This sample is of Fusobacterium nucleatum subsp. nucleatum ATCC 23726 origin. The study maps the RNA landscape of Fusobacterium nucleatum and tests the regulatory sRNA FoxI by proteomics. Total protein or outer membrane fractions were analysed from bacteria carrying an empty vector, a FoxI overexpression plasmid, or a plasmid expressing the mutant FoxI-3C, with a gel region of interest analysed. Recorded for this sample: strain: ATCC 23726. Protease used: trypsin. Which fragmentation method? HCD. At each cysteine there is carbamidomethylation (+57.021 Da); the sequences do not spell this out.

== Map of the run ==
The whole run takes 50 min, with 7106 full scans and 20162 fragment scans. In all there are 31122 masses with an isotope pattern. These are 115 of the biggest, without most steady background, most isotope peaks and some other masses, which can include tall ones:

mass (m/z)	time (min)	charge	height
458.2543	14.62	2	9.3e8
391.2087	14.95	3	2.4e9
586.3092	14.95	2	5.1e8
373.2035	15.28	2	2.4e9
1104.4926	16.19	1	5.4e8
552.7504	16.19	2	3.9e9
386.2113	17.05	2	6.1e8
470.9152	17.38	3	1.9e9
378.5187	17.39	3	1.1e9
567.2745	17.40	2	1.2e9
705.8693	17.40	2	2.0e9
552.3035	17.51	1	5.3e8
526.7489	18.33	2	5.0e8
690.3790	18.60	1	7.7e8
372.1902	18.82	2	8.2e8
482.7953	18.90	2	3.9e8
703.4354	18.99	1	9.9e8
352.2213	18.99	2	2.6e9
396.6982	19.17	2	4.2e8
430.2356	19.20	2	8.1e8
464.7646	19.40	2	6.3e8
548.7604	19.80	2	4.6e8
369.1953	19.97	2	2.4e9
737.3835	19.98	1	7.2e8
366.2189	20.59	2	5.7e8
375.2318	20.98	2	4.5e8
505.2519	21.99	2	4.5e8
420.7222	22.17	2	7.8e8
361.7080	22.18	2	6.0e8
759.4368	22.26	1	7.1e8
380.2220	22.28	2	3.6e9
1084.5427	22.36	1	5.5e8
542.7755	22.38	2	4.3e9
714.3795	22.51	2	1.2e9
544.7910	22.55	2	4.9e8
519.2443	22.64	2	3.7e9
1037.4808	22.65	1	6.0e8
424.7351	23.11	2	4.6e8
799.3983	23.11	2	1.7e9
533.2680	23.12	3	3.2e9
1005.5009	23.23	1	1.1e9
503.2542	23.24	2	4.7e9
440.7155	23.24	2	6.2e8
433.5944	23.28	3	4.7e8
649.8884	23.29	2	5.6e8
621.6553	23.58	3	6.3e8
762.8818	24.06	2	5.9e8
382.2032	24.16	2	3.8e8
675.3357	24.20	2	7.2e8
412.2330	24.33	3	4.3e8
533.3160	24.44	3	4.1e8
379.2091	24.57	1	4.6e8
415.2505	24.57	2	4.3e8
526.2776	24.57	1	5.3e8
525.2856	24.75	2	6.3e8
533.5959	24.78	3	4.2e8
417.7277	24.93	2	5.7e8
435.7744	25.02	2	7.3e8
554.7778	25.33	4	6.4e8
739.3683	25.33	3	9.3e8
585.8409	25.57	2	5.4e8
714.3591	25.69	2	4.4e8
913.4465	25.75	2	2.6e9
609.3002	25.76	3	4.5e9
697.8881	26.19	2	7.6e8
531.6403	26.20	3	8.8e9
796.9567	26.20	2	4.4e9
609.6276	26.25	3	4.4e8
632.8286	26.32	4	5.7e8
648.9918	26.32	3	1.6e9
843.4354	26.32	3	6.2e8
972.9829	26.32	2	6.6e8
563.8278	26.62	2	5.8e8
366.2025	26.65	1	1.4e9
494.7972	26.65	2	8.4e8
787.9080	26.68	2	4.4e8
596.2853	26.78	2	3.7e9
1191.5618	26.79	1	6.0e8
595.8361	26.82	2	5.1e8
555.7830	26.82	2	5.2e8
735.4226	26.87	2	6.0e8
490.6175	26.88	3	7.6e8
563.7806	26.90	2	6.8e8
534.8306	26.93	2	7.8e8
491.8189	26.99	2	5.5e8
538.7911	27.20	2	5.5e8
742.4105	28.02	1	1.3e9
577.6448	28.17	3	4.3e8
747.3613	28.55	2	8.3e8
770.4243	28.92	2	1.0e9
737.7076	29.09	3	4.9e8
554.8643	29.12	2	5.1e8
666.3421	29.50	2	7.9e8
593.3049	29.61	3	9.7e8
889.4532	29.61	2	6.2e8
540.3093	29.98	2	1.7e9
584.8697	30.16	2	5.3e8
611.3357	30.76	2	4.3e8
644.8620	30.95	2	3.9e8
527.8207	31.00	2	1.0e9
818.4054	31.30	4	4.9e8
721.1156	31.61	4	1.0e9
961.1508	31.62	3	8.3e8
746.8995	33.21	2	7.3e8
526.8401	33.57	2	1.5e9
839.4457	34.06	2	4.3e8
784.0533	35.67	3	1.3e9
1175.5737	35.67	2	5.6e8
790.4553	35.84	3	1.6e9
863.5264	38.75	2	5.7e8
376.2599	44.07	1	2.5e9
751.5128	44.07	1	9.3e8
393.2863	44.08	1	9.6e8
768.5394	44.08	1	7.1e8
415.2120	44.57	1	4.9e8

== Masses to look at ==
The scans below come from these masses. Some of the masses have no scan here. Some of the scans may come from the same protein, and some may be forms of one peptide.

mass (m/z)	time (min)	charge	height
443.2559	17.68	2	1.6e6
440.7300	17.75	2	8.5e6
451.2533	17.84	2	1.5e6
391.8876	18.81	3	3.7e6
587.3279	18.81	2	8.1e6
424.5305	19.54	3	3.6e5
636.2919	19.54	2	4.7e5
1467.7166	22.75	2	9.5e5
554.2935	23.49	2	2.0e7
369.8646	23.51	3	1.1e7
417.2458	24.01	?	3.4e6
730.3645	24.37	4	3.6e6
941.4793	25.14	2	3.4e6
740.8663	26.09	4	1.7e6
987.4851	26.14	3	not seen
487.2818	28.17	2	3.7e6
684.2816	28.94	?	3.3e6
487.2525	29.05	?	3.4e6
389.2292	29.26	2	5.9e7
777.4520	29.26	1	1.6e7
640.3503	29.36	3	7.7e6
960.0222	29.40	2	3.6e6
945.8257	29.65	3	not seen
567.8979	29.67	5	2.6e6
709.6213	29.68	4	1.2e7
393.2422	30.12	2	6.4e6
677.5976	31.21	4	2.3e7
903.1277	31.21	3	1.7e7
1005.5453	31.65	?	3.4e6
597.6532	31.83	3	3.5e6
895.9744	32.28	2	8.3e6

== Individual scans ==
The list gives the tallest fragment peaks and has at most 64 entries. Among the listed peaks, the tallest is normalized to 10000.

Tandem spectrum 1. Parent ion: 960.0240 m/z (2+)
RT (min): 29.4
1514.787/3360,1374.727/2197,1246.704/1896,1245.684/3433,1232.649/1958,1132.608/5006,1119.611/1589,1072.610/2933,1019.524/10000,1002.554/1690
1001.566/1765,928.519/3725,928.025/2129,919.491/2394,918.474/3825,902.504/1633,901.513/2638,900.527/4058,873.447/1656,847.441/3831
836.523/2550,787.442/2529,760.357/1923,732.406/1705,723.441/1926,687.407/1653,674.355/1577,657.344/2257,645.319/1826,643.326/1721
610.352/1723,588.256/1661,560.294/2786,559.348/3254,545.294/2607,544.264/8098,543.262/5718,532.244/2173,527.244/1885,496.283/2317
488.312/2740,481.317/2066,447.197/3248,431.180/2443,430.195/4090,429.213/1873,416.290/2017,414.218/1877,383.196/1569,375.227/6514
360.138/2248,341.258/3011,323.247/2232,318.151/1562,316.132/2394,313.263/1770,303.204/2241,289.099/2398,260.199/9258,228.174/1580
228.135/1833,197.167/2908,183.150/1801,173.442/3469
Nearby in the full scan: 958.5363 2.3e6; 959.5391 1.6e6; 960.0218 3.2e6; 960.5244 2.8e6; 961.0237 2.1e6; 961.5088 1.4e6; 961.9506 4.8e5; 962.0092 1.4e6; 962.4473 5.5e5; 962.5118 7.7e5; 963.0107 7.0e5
Ranking:
1) KVIGM(+15.99)ELITACQAIDLK: confident, 99%
Protein: Histidine ammonia-lyase 1 (hutH1, Q8RFC2)
Peaks accounted for:
y9: 1019.524
y2: 260.199
y3: 375.227
y10: 1132.608
b8: 900.527
y7: 847.441
y8: 918.474
prec-CH4SO++ isotope: 928.519
y11: 1245.684
y14-CH4SO: 1514.787
y5: 559.348
IGM(+15.99)E internal: 447.197
b3: 341.258
b10: 1072.610
y4: 488.312
b8-CH4SO: 836.523
b7: 787.442
CQ internal: 289.099
ACQ internal: 360.138
b3-H2O: 323.247
y12: 1374.727
prec-CH4SO++: 928.025
b5-CH4SO: 481.317
b11: 1232.649
b7-CH4SO: 723.441
a3: 313.263
b9: 1001.566
y6: 687.407
b2: 228.174
b6: 674.355
IGM(+15.99) internal: 318.151

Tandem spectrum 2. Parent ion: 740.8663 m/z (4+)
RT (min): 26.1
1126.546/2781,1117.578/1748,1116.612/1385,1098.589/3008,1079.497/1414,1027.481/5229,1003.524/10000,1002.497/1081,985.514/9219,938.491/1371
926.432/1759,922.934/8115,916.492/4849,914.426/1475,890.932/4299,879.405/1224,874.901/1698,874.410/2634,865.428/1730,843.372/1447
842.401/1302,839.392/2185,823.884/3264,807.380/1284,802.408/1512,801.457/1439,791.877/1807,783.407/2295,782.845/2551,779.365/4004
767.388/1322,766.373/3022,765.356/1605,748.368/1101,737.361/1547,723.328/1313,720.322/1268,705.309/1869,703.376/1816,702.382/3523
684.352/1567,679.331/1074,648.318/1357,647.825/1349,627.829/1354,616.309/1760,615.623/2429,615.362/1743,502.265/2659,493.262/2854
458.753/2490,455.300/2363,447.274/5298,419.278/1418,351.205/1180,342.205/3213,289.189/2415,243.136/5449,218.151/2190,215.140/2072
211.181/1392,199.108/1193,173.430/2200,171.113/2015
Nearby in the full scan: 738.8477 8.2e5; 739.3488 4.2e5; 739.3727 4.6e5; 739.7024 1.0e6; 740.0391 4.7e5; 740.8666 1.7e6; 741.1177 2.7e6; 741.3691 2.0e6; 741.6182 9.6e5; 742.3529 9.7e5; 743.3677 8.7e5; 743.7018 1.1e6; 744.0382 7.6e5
Ranking:
1) (+26.02)-VLAHPASVDSIPTSANQEDHVSM(+15.99)GSVAAK: possible, 60%
Protein: Histidine ammonia-lyase 1 (hutH1, Q8RFC2), if the peptide is right
Peaks accounted for:
b10: 1003.524
b10-H2O: 985.514
y18++: 922.934
b4: 447.274
b9: 916.492
y18-CH4SO++: 890.932
b7: 702.382
y16++: 823.884
y8: 766.373
b11-H2O: 1098.589
b10-H2O++: 493.262
b10++: 502.265
y17++: 874.410
b9++: 458.753
y18+++: 615.623
y3: 289.189
y2: 218.151
VA internal: 171.113
y16-CH4SO++: 791.877
b6: 615.362
y9: 865.428
y18-NH3++: 914.426
b8: 801.457
a4: 419.278
a2: 211.181
b11: 1116.612
y17-CH4SO++: 842.401
PT internal: 199.108
y8-H2O: 748.368
y10: 1002.497

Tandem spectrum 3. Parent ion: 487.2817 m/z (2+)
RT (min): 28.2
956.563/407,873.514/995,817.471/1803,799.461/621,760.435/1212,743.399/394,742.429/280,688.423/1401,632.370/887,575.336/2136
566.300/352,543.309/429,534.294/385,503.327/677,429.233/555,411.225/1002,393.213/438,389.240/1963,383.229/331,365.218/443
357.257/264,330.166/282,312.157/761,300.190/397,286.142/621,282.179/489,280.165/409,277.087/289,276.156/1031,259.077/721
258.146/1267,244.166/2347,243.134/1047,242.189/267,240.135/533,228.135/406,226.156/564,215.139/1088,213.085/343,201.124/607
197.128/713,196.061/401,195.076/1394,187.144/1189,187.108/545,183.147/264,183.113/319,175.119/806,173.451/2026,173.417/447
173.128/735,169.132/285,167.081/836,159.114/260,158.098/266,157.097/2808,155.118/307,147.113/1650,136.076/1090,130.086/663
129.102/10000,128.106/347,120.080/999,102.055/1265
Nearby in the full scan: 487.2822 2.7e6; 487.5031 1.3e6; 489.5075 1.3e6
Ranking:
1) GVELSVLEK: confident, 99%
Protein: L-lactate dehydrogenase (ldh, Q8RED8)
Peaks accounted for:
a2: 129.102
b2: 157.097
y5: 575.336
y3: 389.240
y7: 817.471
y1: 147.113
y6: 688.423
a3: 258.146
imm(E): 102.055
EL-CO internal: 215.139
EL internal: 243.134
y2: 276.156
ELS-H2O internal: 312.157
LS-CO internal: 173.128
y1-NH3: 130.086
b3: 286.142
y7-H2O: 799.461
LS internal: 201.124
VELS internal: 429.233
SV internal: 187.108
LSV-H2O internal: 282.179
LSV internal: 300.190
LS-H2O internal: 183.113
ELS internal: 330.166
SV-CO internal: 159.114

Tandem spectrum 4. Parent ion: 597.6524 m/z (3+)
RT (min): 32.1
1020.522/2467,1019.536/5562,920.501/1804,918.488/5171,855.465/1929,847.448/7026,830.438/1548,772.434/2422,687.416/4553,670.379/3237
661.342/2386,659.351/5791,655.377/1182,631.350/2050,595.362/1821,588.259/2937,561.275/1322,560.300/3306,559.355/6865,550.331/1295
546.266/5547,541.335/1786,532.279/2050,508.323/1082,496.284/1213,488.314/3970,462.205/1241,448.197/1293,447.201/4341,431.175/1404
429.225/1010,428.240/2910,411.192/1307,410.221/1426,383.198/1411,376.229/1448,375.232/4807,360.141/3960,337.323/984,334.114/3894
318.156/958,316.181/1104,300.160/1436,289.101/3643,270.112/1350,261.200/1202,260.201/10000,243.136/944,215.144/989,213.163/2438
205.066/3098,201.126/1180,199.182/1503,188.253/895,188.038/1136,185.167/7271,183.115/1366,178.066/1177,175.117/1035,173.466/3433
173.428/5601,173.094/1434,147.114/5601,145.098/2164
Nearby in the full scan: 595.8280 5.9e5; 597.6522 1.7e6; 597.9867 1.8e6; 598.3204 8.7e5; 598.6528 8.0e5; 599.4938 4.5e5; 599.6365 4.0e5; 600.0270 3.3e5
Compared with scan 1, the neutral mass is about 128.10 Da lighter. Recurring here: scan 1's y2, y3, y4, y5, y6, y7, y8 and y9. Moved by the same mass: scan 1's b3 to 213.163 (b2 here), b6 to 546.266 (b5 here), b7 to 659.351 (b6 here), b8 to 772.434 (b7 here).
Ranking:
1) VIGM(+15.99)ELITACQAIDLK: confident, 99%
Protein: Histidine ammonia-lyase 1 (hutH1, Q8RFC2)
Peaks accounted for:
y2: 260.201
a2: 185.167
y7: 847.448
y5: 559.355
b6: 659.351
y1: 147.114
y9: 1019.536
b5: 546.266
y8: 918.488
y3: 375.232
y6: 687.416
IGM(+15.99)E internal: 447.201
y4: 488.314
ACQ internal: 360.141
GM(+15.99)E internal: 334.114
CQ internal: 289.101
y6-NH3: 670.379
GM(+15.99) internal: 205.066
b2: 213.163
b7: 772.434
TA-CO internal: 145.098
b8-H2O: 855.465
y5-H2O: 541.335
AID internal: 300.160
TA internal: 173.094
ACQA internal: 431.175
IT internal: 215.144
EL internal: 243.136

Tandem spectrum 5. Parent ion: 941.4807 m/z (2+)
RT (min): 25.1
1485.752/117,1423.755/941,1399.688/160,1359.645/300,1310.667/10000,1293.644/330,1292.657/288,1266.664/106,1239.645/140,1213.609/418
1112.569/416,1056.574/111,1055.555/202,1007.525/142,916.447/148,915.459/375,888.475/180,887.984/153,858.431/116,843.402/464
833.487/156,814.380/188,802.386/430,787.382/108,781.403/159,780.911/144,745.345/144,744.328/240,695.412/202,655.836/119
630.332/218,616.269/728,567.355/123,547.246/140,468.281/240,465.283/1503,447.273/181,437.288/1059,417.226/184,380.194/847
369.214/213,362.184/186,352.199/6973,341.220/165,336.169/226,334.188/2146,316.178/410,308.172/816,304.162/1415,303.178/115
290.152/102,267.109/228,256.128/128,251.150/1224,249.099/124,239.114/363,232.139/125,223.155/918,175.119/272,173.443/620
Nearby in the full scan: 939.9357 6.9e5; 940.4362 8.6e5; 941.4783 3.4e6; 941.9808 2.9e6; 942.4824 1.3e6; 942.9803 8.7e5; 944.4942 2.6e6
Ranking: unassigned

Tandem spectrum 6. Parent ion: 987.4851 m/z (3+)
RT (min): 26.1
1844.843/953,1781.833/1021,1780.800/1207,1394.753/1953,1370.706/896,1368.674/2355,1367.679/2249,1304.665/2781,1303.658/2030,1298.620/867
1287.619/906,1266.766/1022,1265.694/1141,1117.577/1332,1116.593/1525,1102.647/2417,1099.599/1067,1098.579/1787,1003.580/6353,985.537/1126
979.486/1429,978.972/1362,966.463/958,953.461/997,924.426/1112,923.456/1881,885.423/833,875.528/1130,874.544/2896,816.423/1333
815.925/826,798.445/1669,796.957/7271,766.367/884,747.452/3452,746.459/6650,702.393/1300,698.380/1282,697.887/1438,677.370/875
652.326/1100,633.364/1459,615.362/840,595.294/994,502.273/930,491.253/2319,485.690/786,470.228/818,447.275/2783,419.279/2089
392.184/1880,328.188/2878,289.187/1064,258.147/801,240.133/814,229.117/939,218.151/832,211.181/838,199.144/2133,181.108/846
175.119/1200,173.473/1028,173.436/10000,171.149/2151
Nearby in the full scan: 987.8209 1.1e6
Ranking: no peptide assigned

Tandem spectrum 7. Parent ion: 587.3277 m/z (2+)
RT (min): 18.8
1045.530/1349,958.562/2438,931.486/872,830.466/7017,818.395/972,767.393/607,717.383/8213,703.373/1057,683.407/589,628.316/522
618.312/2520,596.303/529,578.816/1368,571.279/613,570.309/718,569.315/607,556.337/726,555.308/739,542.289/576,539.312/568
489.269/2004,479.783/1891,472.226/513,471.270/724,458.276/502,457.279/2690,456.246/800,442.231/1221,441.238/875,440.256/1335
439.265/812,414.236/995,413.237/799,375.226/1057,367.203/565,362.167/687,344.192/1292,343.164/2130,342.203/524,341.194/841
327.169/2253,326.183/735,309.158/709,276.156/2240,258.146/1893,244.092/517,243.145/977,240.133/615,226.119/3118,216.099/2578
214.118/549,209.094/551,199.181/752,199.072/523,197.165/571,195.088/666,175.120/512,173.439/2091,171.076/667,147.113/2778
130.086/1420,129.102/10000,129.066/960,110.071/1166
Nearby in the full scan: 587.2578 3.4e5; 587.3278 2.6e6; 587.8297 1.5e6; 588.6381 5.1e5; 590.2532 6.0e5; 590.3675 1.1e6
Ranking:
1) TNKIVENVEK: confident, 99%
Protein: Histidine ammonia-lyase 1 (hutH1, Q8RFC2)
Peaks accounted for:
y1-H2O: 129.102
y6: 717.383
y7: 830.466
y1: 147.113
b4: 457.279
b2: 216.099
y5: 618.312
y8: 958.562
b3-NH3: 327.169
y2: 276.156
VEN internal: 343.164
y4: 489.269
y2-H2O: 258.146
y8++: 479.783
y1-NH3: 130.086
prec-NH3++: 578.816
b4-NH3: 440.256
b3: 344.192
VENV internal: 442.231
y3: 375.226
NK internal: 243.145
b8-NH3++: 441.238
b4-H2O: 439.265
IVEN internal: 456.246
b3-H2O: 326.183
y8-NH3++: 471.270
NV internal: 214.118
IVE internal: 342.203
b2-NH3: 199.072
EN internal: 244.092

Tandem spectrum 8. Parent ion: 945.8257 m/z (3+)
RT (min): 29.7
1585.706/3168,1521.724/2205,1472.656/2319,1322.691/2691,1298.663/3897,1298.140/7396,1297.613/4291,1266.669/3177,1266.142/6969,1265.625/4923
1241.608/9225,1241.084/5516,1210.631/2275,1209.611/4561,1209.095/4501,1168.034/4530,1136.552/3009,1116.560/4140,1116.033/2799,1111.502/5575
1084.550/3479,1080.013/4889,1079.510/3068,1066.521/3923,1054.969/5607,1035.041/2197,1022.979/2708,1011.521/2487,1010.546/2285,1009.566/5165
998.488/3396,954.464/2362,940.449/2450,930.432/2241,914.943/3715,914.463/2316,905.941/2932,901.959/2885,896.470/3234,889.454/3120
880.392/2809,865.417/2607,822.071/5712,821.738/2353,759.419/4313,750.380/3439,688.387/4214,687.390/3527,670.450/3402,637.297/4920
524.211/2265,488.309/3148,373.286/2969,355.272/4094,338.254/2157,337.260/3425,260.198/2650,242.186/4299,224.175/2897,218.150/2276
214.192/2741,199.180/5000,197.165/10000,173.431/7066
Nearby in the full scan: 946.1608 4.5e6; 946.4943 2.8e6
Ranking:
1) KIISYVSEDRPM(+15.99)YIDIHAAEDLIK: probable, 90%
Protein: Histidine ammonia-lyase 1 (hutH1, Q8RFC2)
Peaks accounted for:
y21++: 1241.084
y9: 1009.566
y21-CH4SO++: 1209.095
y7: 759.419
b2: 242.186
y6: 688.387
b3: 355.272
y18++: 1066.521
b3-H2O: 337.260
y8: 896.470
y4: 488.309
y3: 373.286
b2-H2O: 224.175
y19++: 1116.033
a2: 214.192
y2: 260.198

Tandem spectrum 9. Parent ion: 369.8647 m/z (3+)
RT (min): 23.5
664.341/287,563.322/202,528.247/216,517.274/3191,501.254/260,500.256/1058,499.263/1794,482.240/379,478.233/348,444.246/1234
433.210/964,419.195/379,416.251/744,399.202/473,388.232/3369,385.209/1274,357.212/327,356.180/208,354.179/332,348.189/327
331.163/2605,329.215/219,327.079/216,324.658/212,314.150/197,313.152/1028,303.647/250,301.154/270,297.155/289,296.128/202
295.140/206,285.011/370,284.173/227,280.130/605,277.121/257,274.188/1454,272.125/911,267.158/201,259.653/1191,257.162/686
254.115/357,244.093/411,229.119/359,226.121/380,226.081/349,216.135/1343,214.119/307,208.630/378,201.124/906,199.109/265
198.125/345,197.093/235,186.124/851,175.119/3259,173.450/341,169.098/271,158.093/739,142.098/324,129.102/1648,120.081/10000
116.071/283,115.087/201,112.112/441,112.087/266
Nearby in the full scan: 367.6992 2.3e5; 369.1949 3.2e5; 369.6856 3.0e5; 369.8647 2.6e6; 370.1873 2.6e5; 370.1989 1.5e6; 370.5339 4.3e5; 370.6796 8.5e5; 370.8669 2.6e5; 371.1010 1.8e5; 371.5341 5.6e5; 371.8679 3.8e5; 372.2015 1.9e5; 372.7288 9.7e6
Ranking:
1) SKDIFENVR: confident, 99%
Protein: Histidine ammonia-lyase 1 (hutH1, Q8RFC2)
Peaks accounted for:
imm(F): 120.081
y3: 388.232
y1: 175.119
y4: 517.274
b3: 331.163
y4-H2O: 499.263
y2: 274.188
b2: 216.135
b4: 444.246
b3-H2O: 313.152
DI-CO internal: 201.124
NV-CO internal: 186.124
a4: 416.251
y1-NH3: 158.093
y2-NH3: 257.162
EN internal: 244.093
DI internal: 229.119
EN-H2O internal: 226.081
b2-H2O: 198.125
KDI internal: 357.212
NV internal: 214.119
y5: 664.341
imm(R-NH3): 112.087
b2-NH3: 199.109
FE internal: 277.121

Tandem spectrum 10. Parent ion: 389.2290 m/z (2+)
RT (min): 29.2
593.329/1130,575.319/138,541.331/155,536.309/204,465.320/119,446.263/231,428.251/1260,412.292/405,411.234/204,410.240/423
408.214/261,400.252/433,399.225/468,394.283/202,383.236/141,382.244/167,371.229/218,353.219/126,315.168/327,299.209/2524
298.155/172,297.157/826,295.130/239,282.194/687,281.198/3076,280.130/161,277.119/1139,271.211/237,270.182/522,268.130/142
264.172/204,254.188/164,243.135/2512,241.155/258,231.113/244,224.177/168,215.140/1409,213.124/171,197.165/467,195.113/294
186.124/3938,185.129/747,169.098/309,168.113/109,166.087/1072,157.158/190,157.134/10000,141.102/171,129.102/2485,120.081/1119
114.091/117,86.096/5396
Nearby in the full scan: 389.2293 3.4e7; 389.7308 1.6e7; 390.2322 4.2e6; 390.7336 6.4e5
Ranking:
1) AIGKLEF: probable, 95%
Protein: Histidine ammonia-lyase 1 (hutH1, Q8RFC2)
Peaks accounted for:
a2: 157.134
imm(L/I): 86.096
GK internal: 186.124
IGK internal: 299.209
LE internal: 243.135
LE-CO internal: 215.140
GKLE internal: 428.251
y2-H2O: 277.119
y5: 593.329
imm(F): 120.081
y1: 166.087
b2: 185.129
IGKL internal: 412.292
y3: 408.214
y2: 295.130
KLE internal: 371.229
y4: 536.309
y5-H2O: 575.319
b4-NH3: 353.219
b5-H2O: 465.320

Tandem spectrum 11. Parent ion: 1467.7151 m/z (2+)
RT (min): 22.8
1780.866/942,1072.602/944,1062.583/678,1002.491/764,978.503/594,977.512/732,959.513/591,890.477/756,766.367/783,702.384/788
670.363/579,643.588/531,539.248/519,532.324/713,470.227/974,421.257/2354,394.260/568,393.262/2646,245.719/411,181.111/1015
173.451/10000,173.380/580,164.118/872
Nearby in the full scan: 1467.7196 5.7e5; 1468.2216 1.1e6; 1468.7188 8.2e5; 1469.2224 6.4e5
Ranking:
1) VLAHPASVDSIPTSANQEDHVSM(+15.99)GSVAAK: possible, 60%
Protein: Histidine ammonia-lyase 1 (hutH1, Q8RFC2), if the peptide is right
Peaks accounted for:
a4: 393.262
b4: 421.257
PASVD internal: 470.227
y8-CH4SO: 702.384
y8: 766.367
y10: 1002.491
b9: 890.477
b10: 977.512
b10-H2O: 959.513

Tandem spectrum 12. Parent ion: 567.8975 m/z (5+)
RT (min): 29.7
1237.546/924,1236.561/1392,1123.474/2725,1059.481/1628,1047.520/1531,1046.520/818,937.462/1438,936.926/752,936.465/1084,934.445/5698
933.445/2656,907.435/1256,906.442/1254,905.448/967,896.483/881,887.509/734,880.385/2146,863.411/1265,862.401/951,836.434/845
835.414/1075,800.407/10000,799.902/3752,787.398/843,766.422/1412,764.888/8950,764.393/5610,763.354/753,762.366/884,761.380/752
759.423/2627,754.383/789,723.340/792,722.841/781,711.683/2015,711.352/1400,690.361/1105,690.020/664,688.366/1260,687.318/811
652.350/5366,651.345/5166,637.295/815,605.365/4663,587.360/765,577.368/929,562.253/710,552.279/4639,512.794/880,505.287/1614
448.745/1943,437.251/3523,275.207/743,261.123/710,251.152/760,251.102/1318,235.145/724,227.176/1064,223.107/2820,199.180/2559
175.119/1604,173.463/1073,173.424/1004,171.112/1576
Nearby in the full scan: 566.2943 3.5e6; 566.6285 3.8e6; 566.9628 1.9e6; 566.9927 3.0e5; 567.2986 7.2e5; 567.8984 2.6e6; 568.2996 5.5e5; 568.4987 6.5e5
Ranking:
1) KIISYVSEDRPM(+15.99)YIDIHAAEDLIK: probable, 90%
Protein: Histidine ammonia-lyase 1 (hutH1, Q8RFC2)
Peaks accounted for:
b5: 605.365
b13++: 799.902
y7: 759.423
y18+++ isotope: 711.683
y8++: 448.745
y9++: 505.287
y18+++: 711.352
b15-NH3++: 905.448
a5: 577.368
y8: 896.483
b5-H2O: 587.360

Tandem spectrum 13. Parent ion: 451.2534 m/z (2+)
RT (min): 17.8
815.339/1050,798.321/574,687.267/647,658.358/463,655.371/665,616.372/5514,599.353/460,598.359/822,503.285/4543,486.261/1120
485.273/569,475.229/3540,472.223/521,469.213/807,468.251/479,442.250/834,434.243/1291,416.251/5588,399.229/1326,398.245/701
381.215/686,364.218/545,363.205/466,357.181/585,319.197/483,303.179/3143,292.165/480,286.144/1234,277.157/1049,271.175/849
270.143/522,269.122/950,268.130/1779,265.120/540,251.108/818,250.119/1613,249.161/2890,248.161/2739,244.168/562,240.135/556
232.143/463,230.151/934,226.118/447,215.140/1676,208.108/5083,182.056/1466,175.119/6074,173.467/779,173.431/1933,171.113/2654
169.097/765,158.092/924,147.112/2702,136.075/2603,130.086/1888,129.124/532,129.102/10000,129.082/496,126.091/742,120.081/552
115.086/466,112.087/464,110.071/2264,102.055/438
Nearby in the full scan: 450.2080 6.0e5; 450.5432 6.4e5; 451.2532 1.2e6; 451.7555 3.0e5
Ranking:
1) (+42.01)-DKLSPATK: probable, 90%
Protein: Histidine ammonia-lyase 1 (hutH1, Q8RFC2)
Peaks accounted for:
y1-H2O: 129.102
y4: 416.251
y6: 616.372
y5: 503.285
y2: 248.161
y1: 147.112
y1-NH3: 130.086
b2-H2O: 268.130
b3: 399.229
b2: 286.144
b4: 486.261
y2-H2O: 230.151
prec-H2O++: 442.250
y6-H2O: 598.359
y4-H2O: 398.245
b3-H2O: 381.215
SPAT internal: 357.181
y5-H2O: 485.273
y7-NH3++: 364.218
y3: 319.197
b5++: 292.165
b4-H2O: 468.251
y6-NH3: 599.353

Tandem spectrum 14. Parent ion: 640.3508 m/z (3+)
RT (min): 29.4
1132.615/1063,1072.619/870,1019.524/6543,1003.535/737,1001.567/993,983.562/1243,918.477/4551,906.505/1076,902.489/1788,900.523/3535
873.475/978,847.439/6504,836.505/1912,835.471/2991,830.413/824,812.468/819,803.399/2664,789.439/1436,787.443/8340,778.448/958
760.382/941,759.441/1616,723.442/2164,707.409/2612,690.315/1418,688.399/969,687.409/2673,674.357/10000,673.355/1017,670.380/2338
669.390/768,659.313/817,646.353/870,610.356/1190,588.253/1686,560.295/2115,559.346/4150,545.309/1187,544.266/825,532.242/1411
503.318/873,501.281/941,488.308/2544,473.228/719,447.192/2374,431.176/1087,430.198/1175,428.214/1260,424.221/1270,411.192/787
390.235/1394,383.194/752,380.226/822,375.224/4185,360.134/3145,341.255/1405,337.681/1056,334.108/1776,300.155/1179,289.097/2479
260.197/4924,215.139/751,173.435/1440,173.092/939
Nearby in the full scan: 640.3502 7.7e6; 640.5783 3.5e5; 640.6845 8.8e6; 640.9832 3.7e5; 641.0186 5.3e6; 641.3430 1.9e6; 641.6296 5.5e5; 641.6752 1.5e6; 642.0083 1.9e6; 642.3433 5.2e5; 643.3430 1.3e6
The same neutral mass as scan 1, at another charge and at about the same time. Shared peaks include that scan's y3, y4, y5, y6, y7, y8, y9 and y10.
Ranking:
1) KVIGM(+15.99)ELITACQAIDLK: confident, 99%
Protein: Histidine ammonia-lyase 1 (hutH1, Q8RFC2)
Peaks accounted for:
b6: 674.357
b7: 787.443
y9: 1019.524
y7: 847.439
y2: 260.197
y8: 918.477
y3: 375.224
y5: 559.346
b8: 900.523
ACQ internal: 360.134
y6: 687.409
y4: 488.308
CQ internal: 289.097
IGM(+15.99)E internal: 447.192
y6-NH3: 670.380
b7-CH4SO: 723.442
GM(+15.99)E internal: 334.108
a7: 759.441
b3: 341.255
y7++: 424.221
QAID internal: 428.214
b9-H2O: 983.562
b6-CH4SO: 610.356
b5: 545.309
AID internal: 300.155
y10: 1132.615
b6++: 337.681
b9: 1001.567
b9++: 501.281
TA internal: 173.092
b10: 1072.619
b15++: 830.413
y6-H2O: 669.390
IT internal: 215.139

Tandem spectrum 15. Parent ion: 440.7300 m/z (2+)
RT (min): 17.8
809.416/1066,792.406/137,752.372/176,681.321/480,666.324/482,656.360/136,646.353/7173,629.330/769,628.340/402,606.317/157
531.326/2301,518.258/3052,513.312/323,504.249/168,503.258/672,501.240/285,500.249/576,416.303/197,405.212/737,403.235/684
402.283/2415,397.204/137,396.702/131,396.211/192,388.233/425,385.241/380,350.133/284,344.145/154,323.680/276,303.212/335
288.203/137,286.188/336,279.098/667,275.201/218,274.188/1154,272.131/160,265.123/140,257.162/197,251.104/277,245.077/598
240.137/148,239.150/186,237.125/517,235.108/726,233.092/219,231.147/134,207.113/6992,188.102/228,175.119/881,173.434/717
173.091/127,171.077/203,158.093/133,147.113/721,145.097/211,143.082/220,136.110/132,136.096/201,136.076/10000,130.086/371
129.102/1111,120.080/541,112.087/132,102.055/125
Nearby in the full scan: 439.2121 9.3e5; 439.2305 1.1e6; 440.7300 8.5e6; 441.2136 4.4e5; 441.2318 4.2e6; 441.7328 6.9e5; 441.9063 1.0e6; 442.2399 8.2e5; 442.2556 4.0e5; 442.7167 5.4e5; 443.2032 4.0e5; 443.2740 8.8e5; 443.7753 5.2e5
Ranking:
1) AYDEVRK: confident, 99%
Protein: Histidine ammonia-lyase 1 (hutH1, Q8RFC2)
Peaks accounted for:
imm(Y): 136.076
y5: 646.353
a2: 207.113
y3: 402.283
y4: 531.326
y1-H2O: 129.102
y6: 809.416
y5-NH3: 629.330
y6++: 405.212
b2: 235.108
y1: 147.113
YD internal: 279.098
DE internal: 245.077
DEVR internal: 500.249
y5-H2O: 628.340
y1-NH3: 130.086
y2-NH3: 286.188
y2: 303.212
y4-H2O: 513.312
b3: 350.133
YD-CO internal: 251.104
y5++: 323.680
y4-H2O++: 257.162
y6-H2O++: 396.211
DEV internal: 344.145
imm(R-NH3): 112.087
y6-NH3++: 396.702
imm(E): 102.055

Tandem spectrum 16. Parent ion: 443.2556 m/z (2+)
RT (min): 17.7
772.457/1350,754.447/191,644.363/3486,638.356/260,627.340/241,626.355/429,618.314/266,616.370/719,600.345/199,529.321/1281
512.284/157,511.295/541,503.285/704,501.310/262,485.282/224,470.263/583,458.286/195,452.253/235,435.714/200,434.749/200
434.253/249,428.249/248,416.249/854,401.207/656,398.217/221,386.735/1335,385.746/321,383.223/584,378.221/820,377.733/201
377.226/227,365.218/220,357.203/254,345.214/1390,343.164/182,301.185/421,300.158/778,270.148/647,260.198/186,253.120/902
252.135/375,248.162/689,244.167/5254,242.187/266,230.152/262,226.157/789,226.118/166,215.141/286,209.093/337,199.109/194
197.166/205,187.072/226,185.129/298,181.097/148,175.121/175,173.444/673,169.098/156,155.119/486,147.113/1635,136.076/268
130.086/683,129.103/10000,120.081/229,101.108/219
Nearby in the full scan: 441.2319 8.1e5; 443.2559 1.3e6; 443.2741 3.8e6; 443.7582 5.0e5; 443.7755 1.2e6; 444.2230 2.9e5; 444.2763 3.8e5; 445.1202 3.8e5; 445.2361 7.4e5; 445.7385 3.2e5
Against scan 13, this peptide measures about 16.00 Da lighter. Shared peaks include that scan's y1, y2, y4, y5 and y6. Shifted by that mass: scan 13's b2 to 270.148, b4 to 470.263.
Ranking:
1) (+26.02)-DKLSPATK: probable, 85%
Protein: Histidine ammonia-lyase 1 (hutH1, Q8RFC2)
Peaks accounted for:
y1-H2O: 129.103
y1: 147.113
b2-NH3: 253.120
y4: 416.249
y6: 616.370
y5: 503.285
y2: 248.162
y1-NH3: 130.086
b2: 270.148
b4: 470.263
y3-H2O: 301.185
b2-H2O: 252.135
y2-H2O: 230.152
b6: 638.356
prec-H2O++: 434.253
b4-H2O: 452.253
y5-H2O: 485.282
b3-H2O: 365.218
imm(K): 101.108
prec-NH3++: 434.749

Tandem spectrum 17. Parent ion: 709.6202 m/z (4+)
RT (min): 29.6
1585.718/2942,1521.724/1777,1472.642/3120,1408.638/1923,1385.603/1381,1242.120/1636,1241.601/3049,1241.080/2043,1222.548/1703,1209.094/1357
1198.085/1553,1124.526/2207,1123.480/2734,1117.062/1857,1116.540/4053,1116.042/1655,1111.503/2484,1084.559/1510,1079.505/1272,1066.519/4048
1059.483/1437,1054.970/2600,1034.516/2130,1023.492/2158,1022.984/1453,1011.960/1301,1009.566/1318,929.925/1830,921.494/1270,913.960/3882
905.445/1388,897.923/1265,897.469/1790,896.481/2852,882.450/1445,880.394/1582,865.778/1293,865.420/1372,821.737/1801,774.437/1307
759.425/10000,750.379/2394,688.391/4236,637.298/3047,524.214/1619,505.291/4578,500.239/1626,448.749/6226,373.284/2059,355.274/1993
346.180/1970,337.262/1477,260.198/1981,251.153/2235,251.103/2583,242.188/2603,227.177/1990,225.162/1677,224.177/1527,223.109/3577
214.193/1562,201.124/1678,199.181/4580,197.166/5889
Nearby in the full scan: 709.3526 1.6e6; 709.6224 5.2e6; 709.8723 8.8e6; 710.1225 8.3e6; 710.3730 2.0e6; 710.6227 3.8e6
The same neutral mass as scan 12, in a different charge state and at about the same time. The peaks in common include scan 12's y7, y8, y8++ and y9++.
Ranking:
1) KIISYVSEDRPM(+15.99)YIDIHAAEDLIK: probable, 90%
Protein: Histidine ammonia-lyase 1 (hutH1, Q8RFC2)
Peaks accounted for:
y7: 759.425
y8++: 448.749
II-CO internal: 199.181
y9++: 505.291
y6: 688.391
y19++ isotope: 1116.540
y18++: 1066.519
b15++: 913.960
SY-CO internal: 223.109
y8: 896.481
b2: 242.188
SY internal: 251.103
IH internal: 251.153
y17++ isotope: 1023.492
y3: 373.284
y21++: 1241.080
b3: 355.274
II internal: 227.177
y2: 260.198
b21+++: 821.737
IS internal: 201.124
b2-NH3: 225.162
y19++: 1116.042
a2: 214.193
b2-H2O: 224.177
b3-H2O: 337.262
y17++: 1022.984
b15-NH3++: 905.445
y22+++: 865.420
y9: 1009.566
b7-NH3: 774.437

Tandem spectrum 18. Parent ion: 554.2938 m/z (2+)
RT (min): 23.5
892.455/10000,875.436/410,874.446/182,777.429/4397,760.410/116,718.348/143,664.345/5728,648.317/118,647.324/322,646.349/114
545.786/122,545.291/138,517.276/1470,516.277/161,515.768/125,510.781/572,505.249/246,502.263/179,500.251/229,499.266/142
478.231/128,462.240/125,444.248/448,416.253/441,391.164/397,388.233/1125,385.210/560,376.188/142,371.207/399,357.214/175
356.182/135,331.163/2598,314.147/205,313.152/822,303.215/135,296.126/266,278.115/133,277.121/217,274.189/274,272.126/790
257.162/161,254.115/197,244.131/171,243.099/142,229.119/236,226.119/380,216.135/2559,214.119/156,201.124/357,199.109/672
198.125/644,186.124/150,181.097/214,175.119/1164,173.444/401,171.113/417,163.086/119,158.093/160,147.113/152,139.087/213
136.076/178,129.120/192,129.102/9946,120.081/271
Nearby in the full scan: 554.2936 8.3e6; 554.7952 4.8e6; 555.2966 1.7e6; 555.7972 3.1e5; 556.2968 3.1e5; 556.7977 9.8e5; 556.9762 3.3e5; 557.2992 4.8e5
Same neutral mass as scan 9, at another charge and at about the same time. Shared peaks include scan 9's b2, b3, b4, y1, y2, y3, y4 and y5.
Ranking:
1) SKDIFENVR: confident, 99%
Protein: Histidine ammonia-lyase 1 (hutH1, Q8RFC2)
Peaks accounted for:
y7: 892.455
y5: 664.345
y6: 777.429
b3: 331.163
b2: 216.135
y4: 517.276
y1: 175.119
y3: 388.233
b3-H2O: 313.152
b2-NH3: 199.109
b2-H2O: 198.125
y8++: 510.781
b4: 444.248
a4: 416.253
y7-NH3: 875.436
y3-NH3: 371.207
FEN internal: 391.164
DI-CO internal: 201.124
y5-NH3: 647.324
y2: 274.189
imm(F): 120.081
DI internal: 229.119
y4-NH3: 500.251
FE internal: 277.121
y7-H2O: 874.446
y8-NH3++: 502.263
KDI internal: 357.214
KD internal: 244.131
y2-NH3: 257.162
y1-NH3: 158.093
NV internal: 214.119
NV-CO internal: 186.124
DIF internal: 376.188
y4-H2O: 499.266
prec-H2O++: 545.291
prec-NH3++: 545.786
y6-NH3: 760.410

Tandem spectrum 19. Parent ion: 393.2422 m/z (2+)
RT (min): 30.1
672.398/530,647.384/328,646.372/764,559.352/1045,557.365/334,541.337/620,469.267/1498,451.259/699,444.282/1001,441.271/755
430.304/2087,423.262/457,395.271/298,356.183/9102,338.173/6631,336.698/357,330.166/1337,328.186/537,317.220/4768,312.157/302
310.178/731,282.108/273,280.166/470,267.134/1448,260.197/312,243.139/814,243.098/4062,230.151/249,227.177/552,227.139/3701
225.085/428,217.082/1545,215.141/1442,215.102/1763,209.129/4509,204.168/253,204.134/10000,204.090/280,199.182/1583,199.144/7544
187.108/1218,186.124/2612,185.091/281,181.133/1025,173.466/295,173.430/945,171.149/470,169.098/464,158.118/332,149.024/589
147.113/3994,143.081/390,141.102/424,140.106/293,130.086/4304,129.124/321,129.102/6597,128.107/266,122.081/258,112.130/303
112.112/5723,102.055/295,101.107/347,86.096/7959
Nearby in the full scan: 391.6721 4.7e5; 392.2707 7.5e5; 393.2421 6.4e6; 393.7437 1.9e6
Ranking: no confident match

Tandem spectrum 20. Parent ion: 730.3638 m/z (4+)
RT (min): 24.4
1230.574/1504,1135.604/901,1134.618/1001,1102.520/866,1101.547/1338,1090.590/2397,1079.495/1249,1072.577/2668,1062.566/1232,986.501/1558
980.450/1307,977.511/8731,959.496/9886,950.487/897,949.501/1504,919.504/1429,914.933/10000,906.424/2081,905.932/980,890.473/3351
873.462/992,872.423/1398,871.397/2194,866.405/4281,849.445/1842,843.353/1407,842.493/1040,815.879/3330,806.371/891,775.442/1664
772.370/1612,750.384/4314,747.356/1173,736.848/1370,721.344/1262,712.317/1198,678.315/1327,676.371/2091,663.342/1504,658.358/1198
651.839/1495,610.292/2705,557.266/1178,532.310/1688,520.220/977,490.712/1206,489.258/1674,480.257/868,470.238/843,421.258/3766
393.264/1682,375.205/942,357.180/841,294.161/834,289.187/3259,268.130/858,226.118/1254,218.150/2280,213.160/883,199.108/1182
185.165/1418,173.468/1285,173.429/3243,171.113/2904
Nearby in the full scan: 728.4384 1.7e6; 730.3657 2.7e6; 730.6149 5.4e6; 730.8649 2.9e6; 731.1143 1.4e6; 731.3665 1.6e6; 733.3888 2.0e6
Ranking:
1) VLAHPASVDSIPTSANQEDHVSMGSVAAK: confident, 99%
Protein: Histidine ammonia-lyase 1 (hutH1, Q8RFC2)
Peaks accounted for:
y18++: 914.933
b10-H2O: 959.496
b10: 977.511
y8: 750.384
y17++: 866.405
b4: 421.258
b9: 890.473
y16++: 815.879
y3: 289.187
VA internal: 171.113
y18+++: 610.292
b11-H2O: 1072.577
b11: 1090.590
y2: 218.150
b7: 676.371
y18-NH3++: 906.424
y9: 849.445
y6: 532.310
a4: 393.264
b10++: 489.258
b8: 775.442
y15++: 772.370
y10: 986.501
y7: 663.342
y12: 1230.574
a2: 185.165
y14++: 736.848
y11: 1101.547
b7-H2O: 658.358
PT internal: 199.108
y18-H2O++: 905.932
b2: 213.160
b10-H2O++: 480.257
PTSA internal: 357.180

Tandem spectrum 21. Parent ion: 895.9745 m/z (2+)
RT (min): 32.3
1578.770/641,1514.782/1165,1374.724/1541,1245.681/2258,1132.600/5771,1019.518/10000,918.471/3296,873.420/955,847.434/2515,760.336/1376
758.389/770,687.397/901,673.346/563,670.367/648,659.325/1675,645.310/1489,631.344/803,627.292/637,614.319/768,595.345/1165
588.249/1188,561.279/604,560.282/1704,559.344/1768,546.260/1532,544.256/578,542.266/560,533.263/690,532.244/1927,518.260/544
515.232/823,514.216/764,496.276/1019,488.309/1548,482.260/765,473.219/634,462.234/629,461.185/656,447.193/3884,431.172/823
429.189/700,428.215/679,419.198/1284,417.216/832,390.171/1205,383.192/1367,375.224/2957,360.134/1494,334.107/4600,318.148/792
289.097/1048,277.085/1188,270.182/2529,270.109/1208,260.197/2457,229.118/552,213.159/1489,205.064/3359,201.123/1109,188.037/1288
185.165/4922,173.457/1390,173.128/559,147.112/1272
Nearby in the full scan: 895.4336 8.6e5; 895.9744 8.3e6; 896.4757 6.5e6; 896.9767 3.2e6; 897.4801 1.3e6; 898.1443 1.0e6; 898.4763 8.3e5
The same neutral mass as scan 4, in a different charge state and at about the same time. The peaks in common include scan 4's y1, y2, y3, y4, y5, y7, y8 and y9.
Ranking:
1) VIGM(+15.99)ELITACQAIDLK: confident, 99%
Protein: Histidine ammonia-lyase 1 (hutH1, Q8RFC2)
Peaks accounted for:
y9: 1019.518
y10: 1132.600
a2: 185.165
GM(+15.99)E internal: 334.107
IGM(+15.99)E internal: 447.193
GM(+15.99) internal: 205.064
y8: 918.471
y3: 375.224
b3: 270.182
y7: 847.434
y2: 260.197
y11: 1245.681
y5: 559.344
y4: 488.309
y12: 1374.724
b5: 546.260
ACQ internal: 360.134
b2: 213.159
y1: 147.112
M(+15.99)EL internal: 390.171
M(+15.99)E internal: 277.085
b6-CH4SO: 595.345
y14-CH4SO: 1514.782
ID-CO internal: 201.123
CQ internal: 289.097
y6: 687.397
b4: 417.216
ACQA internal: 431.172
IGM(+15.99) internal: 318.148
b5-CH4SO: 482.260
QAID internal: 428.215
y6-NH3: 670.367
y14: 1578.770
CQAI internal: 473.219
ID internal: 229.118
a5: 518.260

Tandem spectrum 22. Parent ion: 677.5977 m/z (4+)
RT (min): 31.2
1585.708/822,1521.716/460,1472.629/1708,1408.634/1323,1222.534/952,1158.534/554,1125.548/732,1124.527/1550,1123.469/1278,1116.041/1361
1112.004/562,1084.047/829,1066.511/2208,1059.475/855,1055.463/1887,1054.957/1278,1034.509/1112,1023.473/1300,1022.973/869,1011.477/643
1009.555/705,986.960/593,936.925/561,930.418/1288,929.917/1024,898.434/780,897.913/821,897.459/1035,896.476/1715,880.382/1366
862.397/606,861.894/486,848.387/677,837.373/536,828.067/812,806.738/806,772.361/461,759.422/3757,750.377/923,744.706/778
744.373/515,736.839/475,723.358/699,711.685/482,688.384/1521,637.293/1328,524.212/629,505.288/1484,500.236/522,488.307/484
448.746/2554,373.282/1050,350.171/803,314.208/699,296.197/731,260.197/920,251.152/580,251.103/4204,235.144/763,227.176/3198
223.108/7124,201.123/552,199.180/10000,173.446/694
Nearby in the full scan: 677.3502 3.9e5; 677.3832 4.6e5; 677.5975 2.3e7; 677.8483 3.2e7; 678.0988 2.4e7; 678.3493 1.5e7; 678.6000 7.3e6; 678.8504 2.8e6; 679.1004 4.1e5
Against scan 12, the neutral mass is about 128.09 Da lighter. The peaks in common include scan 12's y7, y8, y8++ and y9++.
Ranking:
1) IISYVSEDRPM(+15.99)YIDIHAAEDLIK: confident, 99%
Protein: Histidine ammonia-lyase 1 (hutH1, Q8RFC2)
Peaks accounted for:
a2: 199.180
SY-CO internal: 223.108
SY internal: 251.103
y7: 759.422
b2: 227.176
y8++: 448.746
y18++: 1066.511
y8: 896.476
y6: 688.384
y9++: 505.288
y19++: 1116.041
y3: 373.282
b15-H2O++: 897.459
y2: 260.197
y19-CH4SO++: 1084.047
SYV internal: 350.171
y19+++ isotope: 744.706
b3-H2O: 296.197
y9: 1009.555
b3: 314.208
IH internal: 251.152
IS internal: 201.123
y19+++: 744.373
y4: 488.307

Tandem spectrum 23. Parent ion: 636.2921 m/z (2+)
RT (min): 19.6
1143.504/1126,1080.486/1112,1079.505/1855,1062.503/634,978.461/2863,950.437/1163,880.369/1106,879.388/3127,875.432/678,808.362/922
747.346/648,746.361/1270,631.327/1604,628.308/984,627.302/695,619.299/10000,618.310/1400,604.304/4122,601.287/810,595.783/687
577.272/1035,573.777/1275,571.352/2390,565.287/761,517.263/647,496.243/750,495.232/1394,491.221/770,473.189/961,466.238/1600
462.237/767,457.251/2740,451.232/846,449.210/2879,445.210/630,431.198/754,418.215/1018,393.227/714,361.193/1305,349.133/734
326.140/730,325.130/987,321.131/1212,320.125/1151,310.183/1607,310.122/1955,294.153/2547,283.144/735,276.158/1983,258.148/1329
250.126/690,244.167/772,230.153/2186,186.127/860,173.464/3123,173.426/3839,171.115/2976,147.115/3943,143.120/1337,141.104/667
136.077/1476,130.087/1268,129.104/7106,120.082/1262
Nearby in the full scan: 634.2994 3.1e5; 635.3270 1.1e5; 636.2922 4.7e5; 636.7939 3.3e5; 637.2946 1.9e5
Ranking:
1) KGFEDACAVM(+15.99)K: probable, 90%
Protein: L-lactate dehydrogenase (ldh, Q8RED8)
Peaks accounted for:
y1-H2O: 129.104
prec-CH4SO++: 604.304
y1: 147.115
b8: 879.388
b9: 978.461
y2: 294.153
y2-CH4SO: 230.153
y10-CH4SO: 1079.505
y7-CH4SO: 746.361
y1-NH3: 130.087
imm(F): 120.082
y10: 1143.504
b5: 577.272
b2: 186.127
b4: 462.237
y3: 393.227
prec-H2O++: 627.302
b4-NH3: 445.210

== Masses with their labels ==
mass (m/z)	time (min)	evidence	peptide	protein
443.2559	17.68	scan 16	(+26.02)-DKLSPATK	hutH1
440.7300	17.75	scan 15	AYDEVRK	hutH1
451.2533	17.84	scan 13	(+42.01)-DKLSPATK	hutH1
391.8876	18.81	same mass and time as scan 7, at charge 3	TNKIVENVEK	hutH1
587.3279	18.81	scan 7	TNKIVENVEK	hutH1
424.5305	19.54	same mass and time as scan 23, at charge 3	KGFEDACAVM(+15.99)K	ldh
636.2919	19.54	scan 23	KGFEDACAVM(+15.99)K	ldh
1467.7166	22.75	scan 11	VLAHPASVDSIPTSANQEDHVSM(+15.99)GSVAAK (uncertain)	hutH1, if the peptide is right
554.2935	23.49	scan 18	SKDIFENVR	hutH1
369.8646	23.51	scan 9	SKDIFENVR	hutH1
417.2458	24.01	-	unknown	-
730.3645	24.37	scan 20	VLAHPASVDSIPTSANQEDHVSMGSVAAK	hutH1
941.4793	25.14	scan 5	unknown	-
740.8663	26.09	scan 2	(+26.02)-VLAHPASVDSIPTSANQEDHVSM(+15.99)GSVAAK (uncertain)	hutH1, if the peptide is right
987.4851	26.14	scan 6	unknown	-
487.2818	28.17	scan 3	GVELSVLEK	ldh
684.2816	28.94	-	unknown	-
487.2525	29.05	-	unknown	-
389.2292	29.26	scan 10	AIGKLEF	hutH1
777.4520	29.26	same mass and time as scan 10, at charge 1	AIGKLEF	hutH1
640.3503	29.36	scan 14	KVIGM(+15.99)ELITACQAIDLK	hutH1
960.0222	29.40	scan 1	KVIGM(+15.99)ELITACQAIDLK	hutH1
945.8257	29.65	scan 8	KIISYVSEDRPM(+15.99)YIDIHAAEDLIK	hutH1
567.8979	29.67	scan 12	KIISYVSEDRPM(+15.99)YIDIHAAEDLIK	hutH1
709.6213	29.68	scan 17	KIISYVSEDRPM(+15.99)YIDIHAAEDLIK	hutH1
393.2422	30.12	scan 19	unknown	-
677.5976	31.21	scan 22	IISYVSEDRPM(+15.99)YIDIHAAEDLIK	hutH1
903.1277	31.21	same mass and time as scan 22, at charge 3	IISYVSEDRPM(+15.99)YIDIHAAEDLIK	hutH1
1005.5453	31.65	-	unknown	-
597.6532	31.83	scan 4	VIGM(+15.99)ELITACQAIDLK	hutH1
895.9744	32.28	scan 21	VIGM(+15.99)ELITACQAIDLK	hutH1

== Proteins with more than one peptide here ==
- Scans 1, 4, 7, 8, 9, 10, 12, 13, 14, 15, 16, 17, 18, 20, 21 and 22: 10 peptides of Histidine ammonia-lyase 1 (hutH1, Q8RFC2). These scans cover residues 402-430, 432-457, 461-468 and 470-516 of its 516 residues. Scans 2 and 11 may belong here too.
- Scans 3 and 23: 2 peptides of L-lactate dehydrogenase (ldh, Q8RED8). These scans cover residues 207-215 and 296-306 of its 318 residues.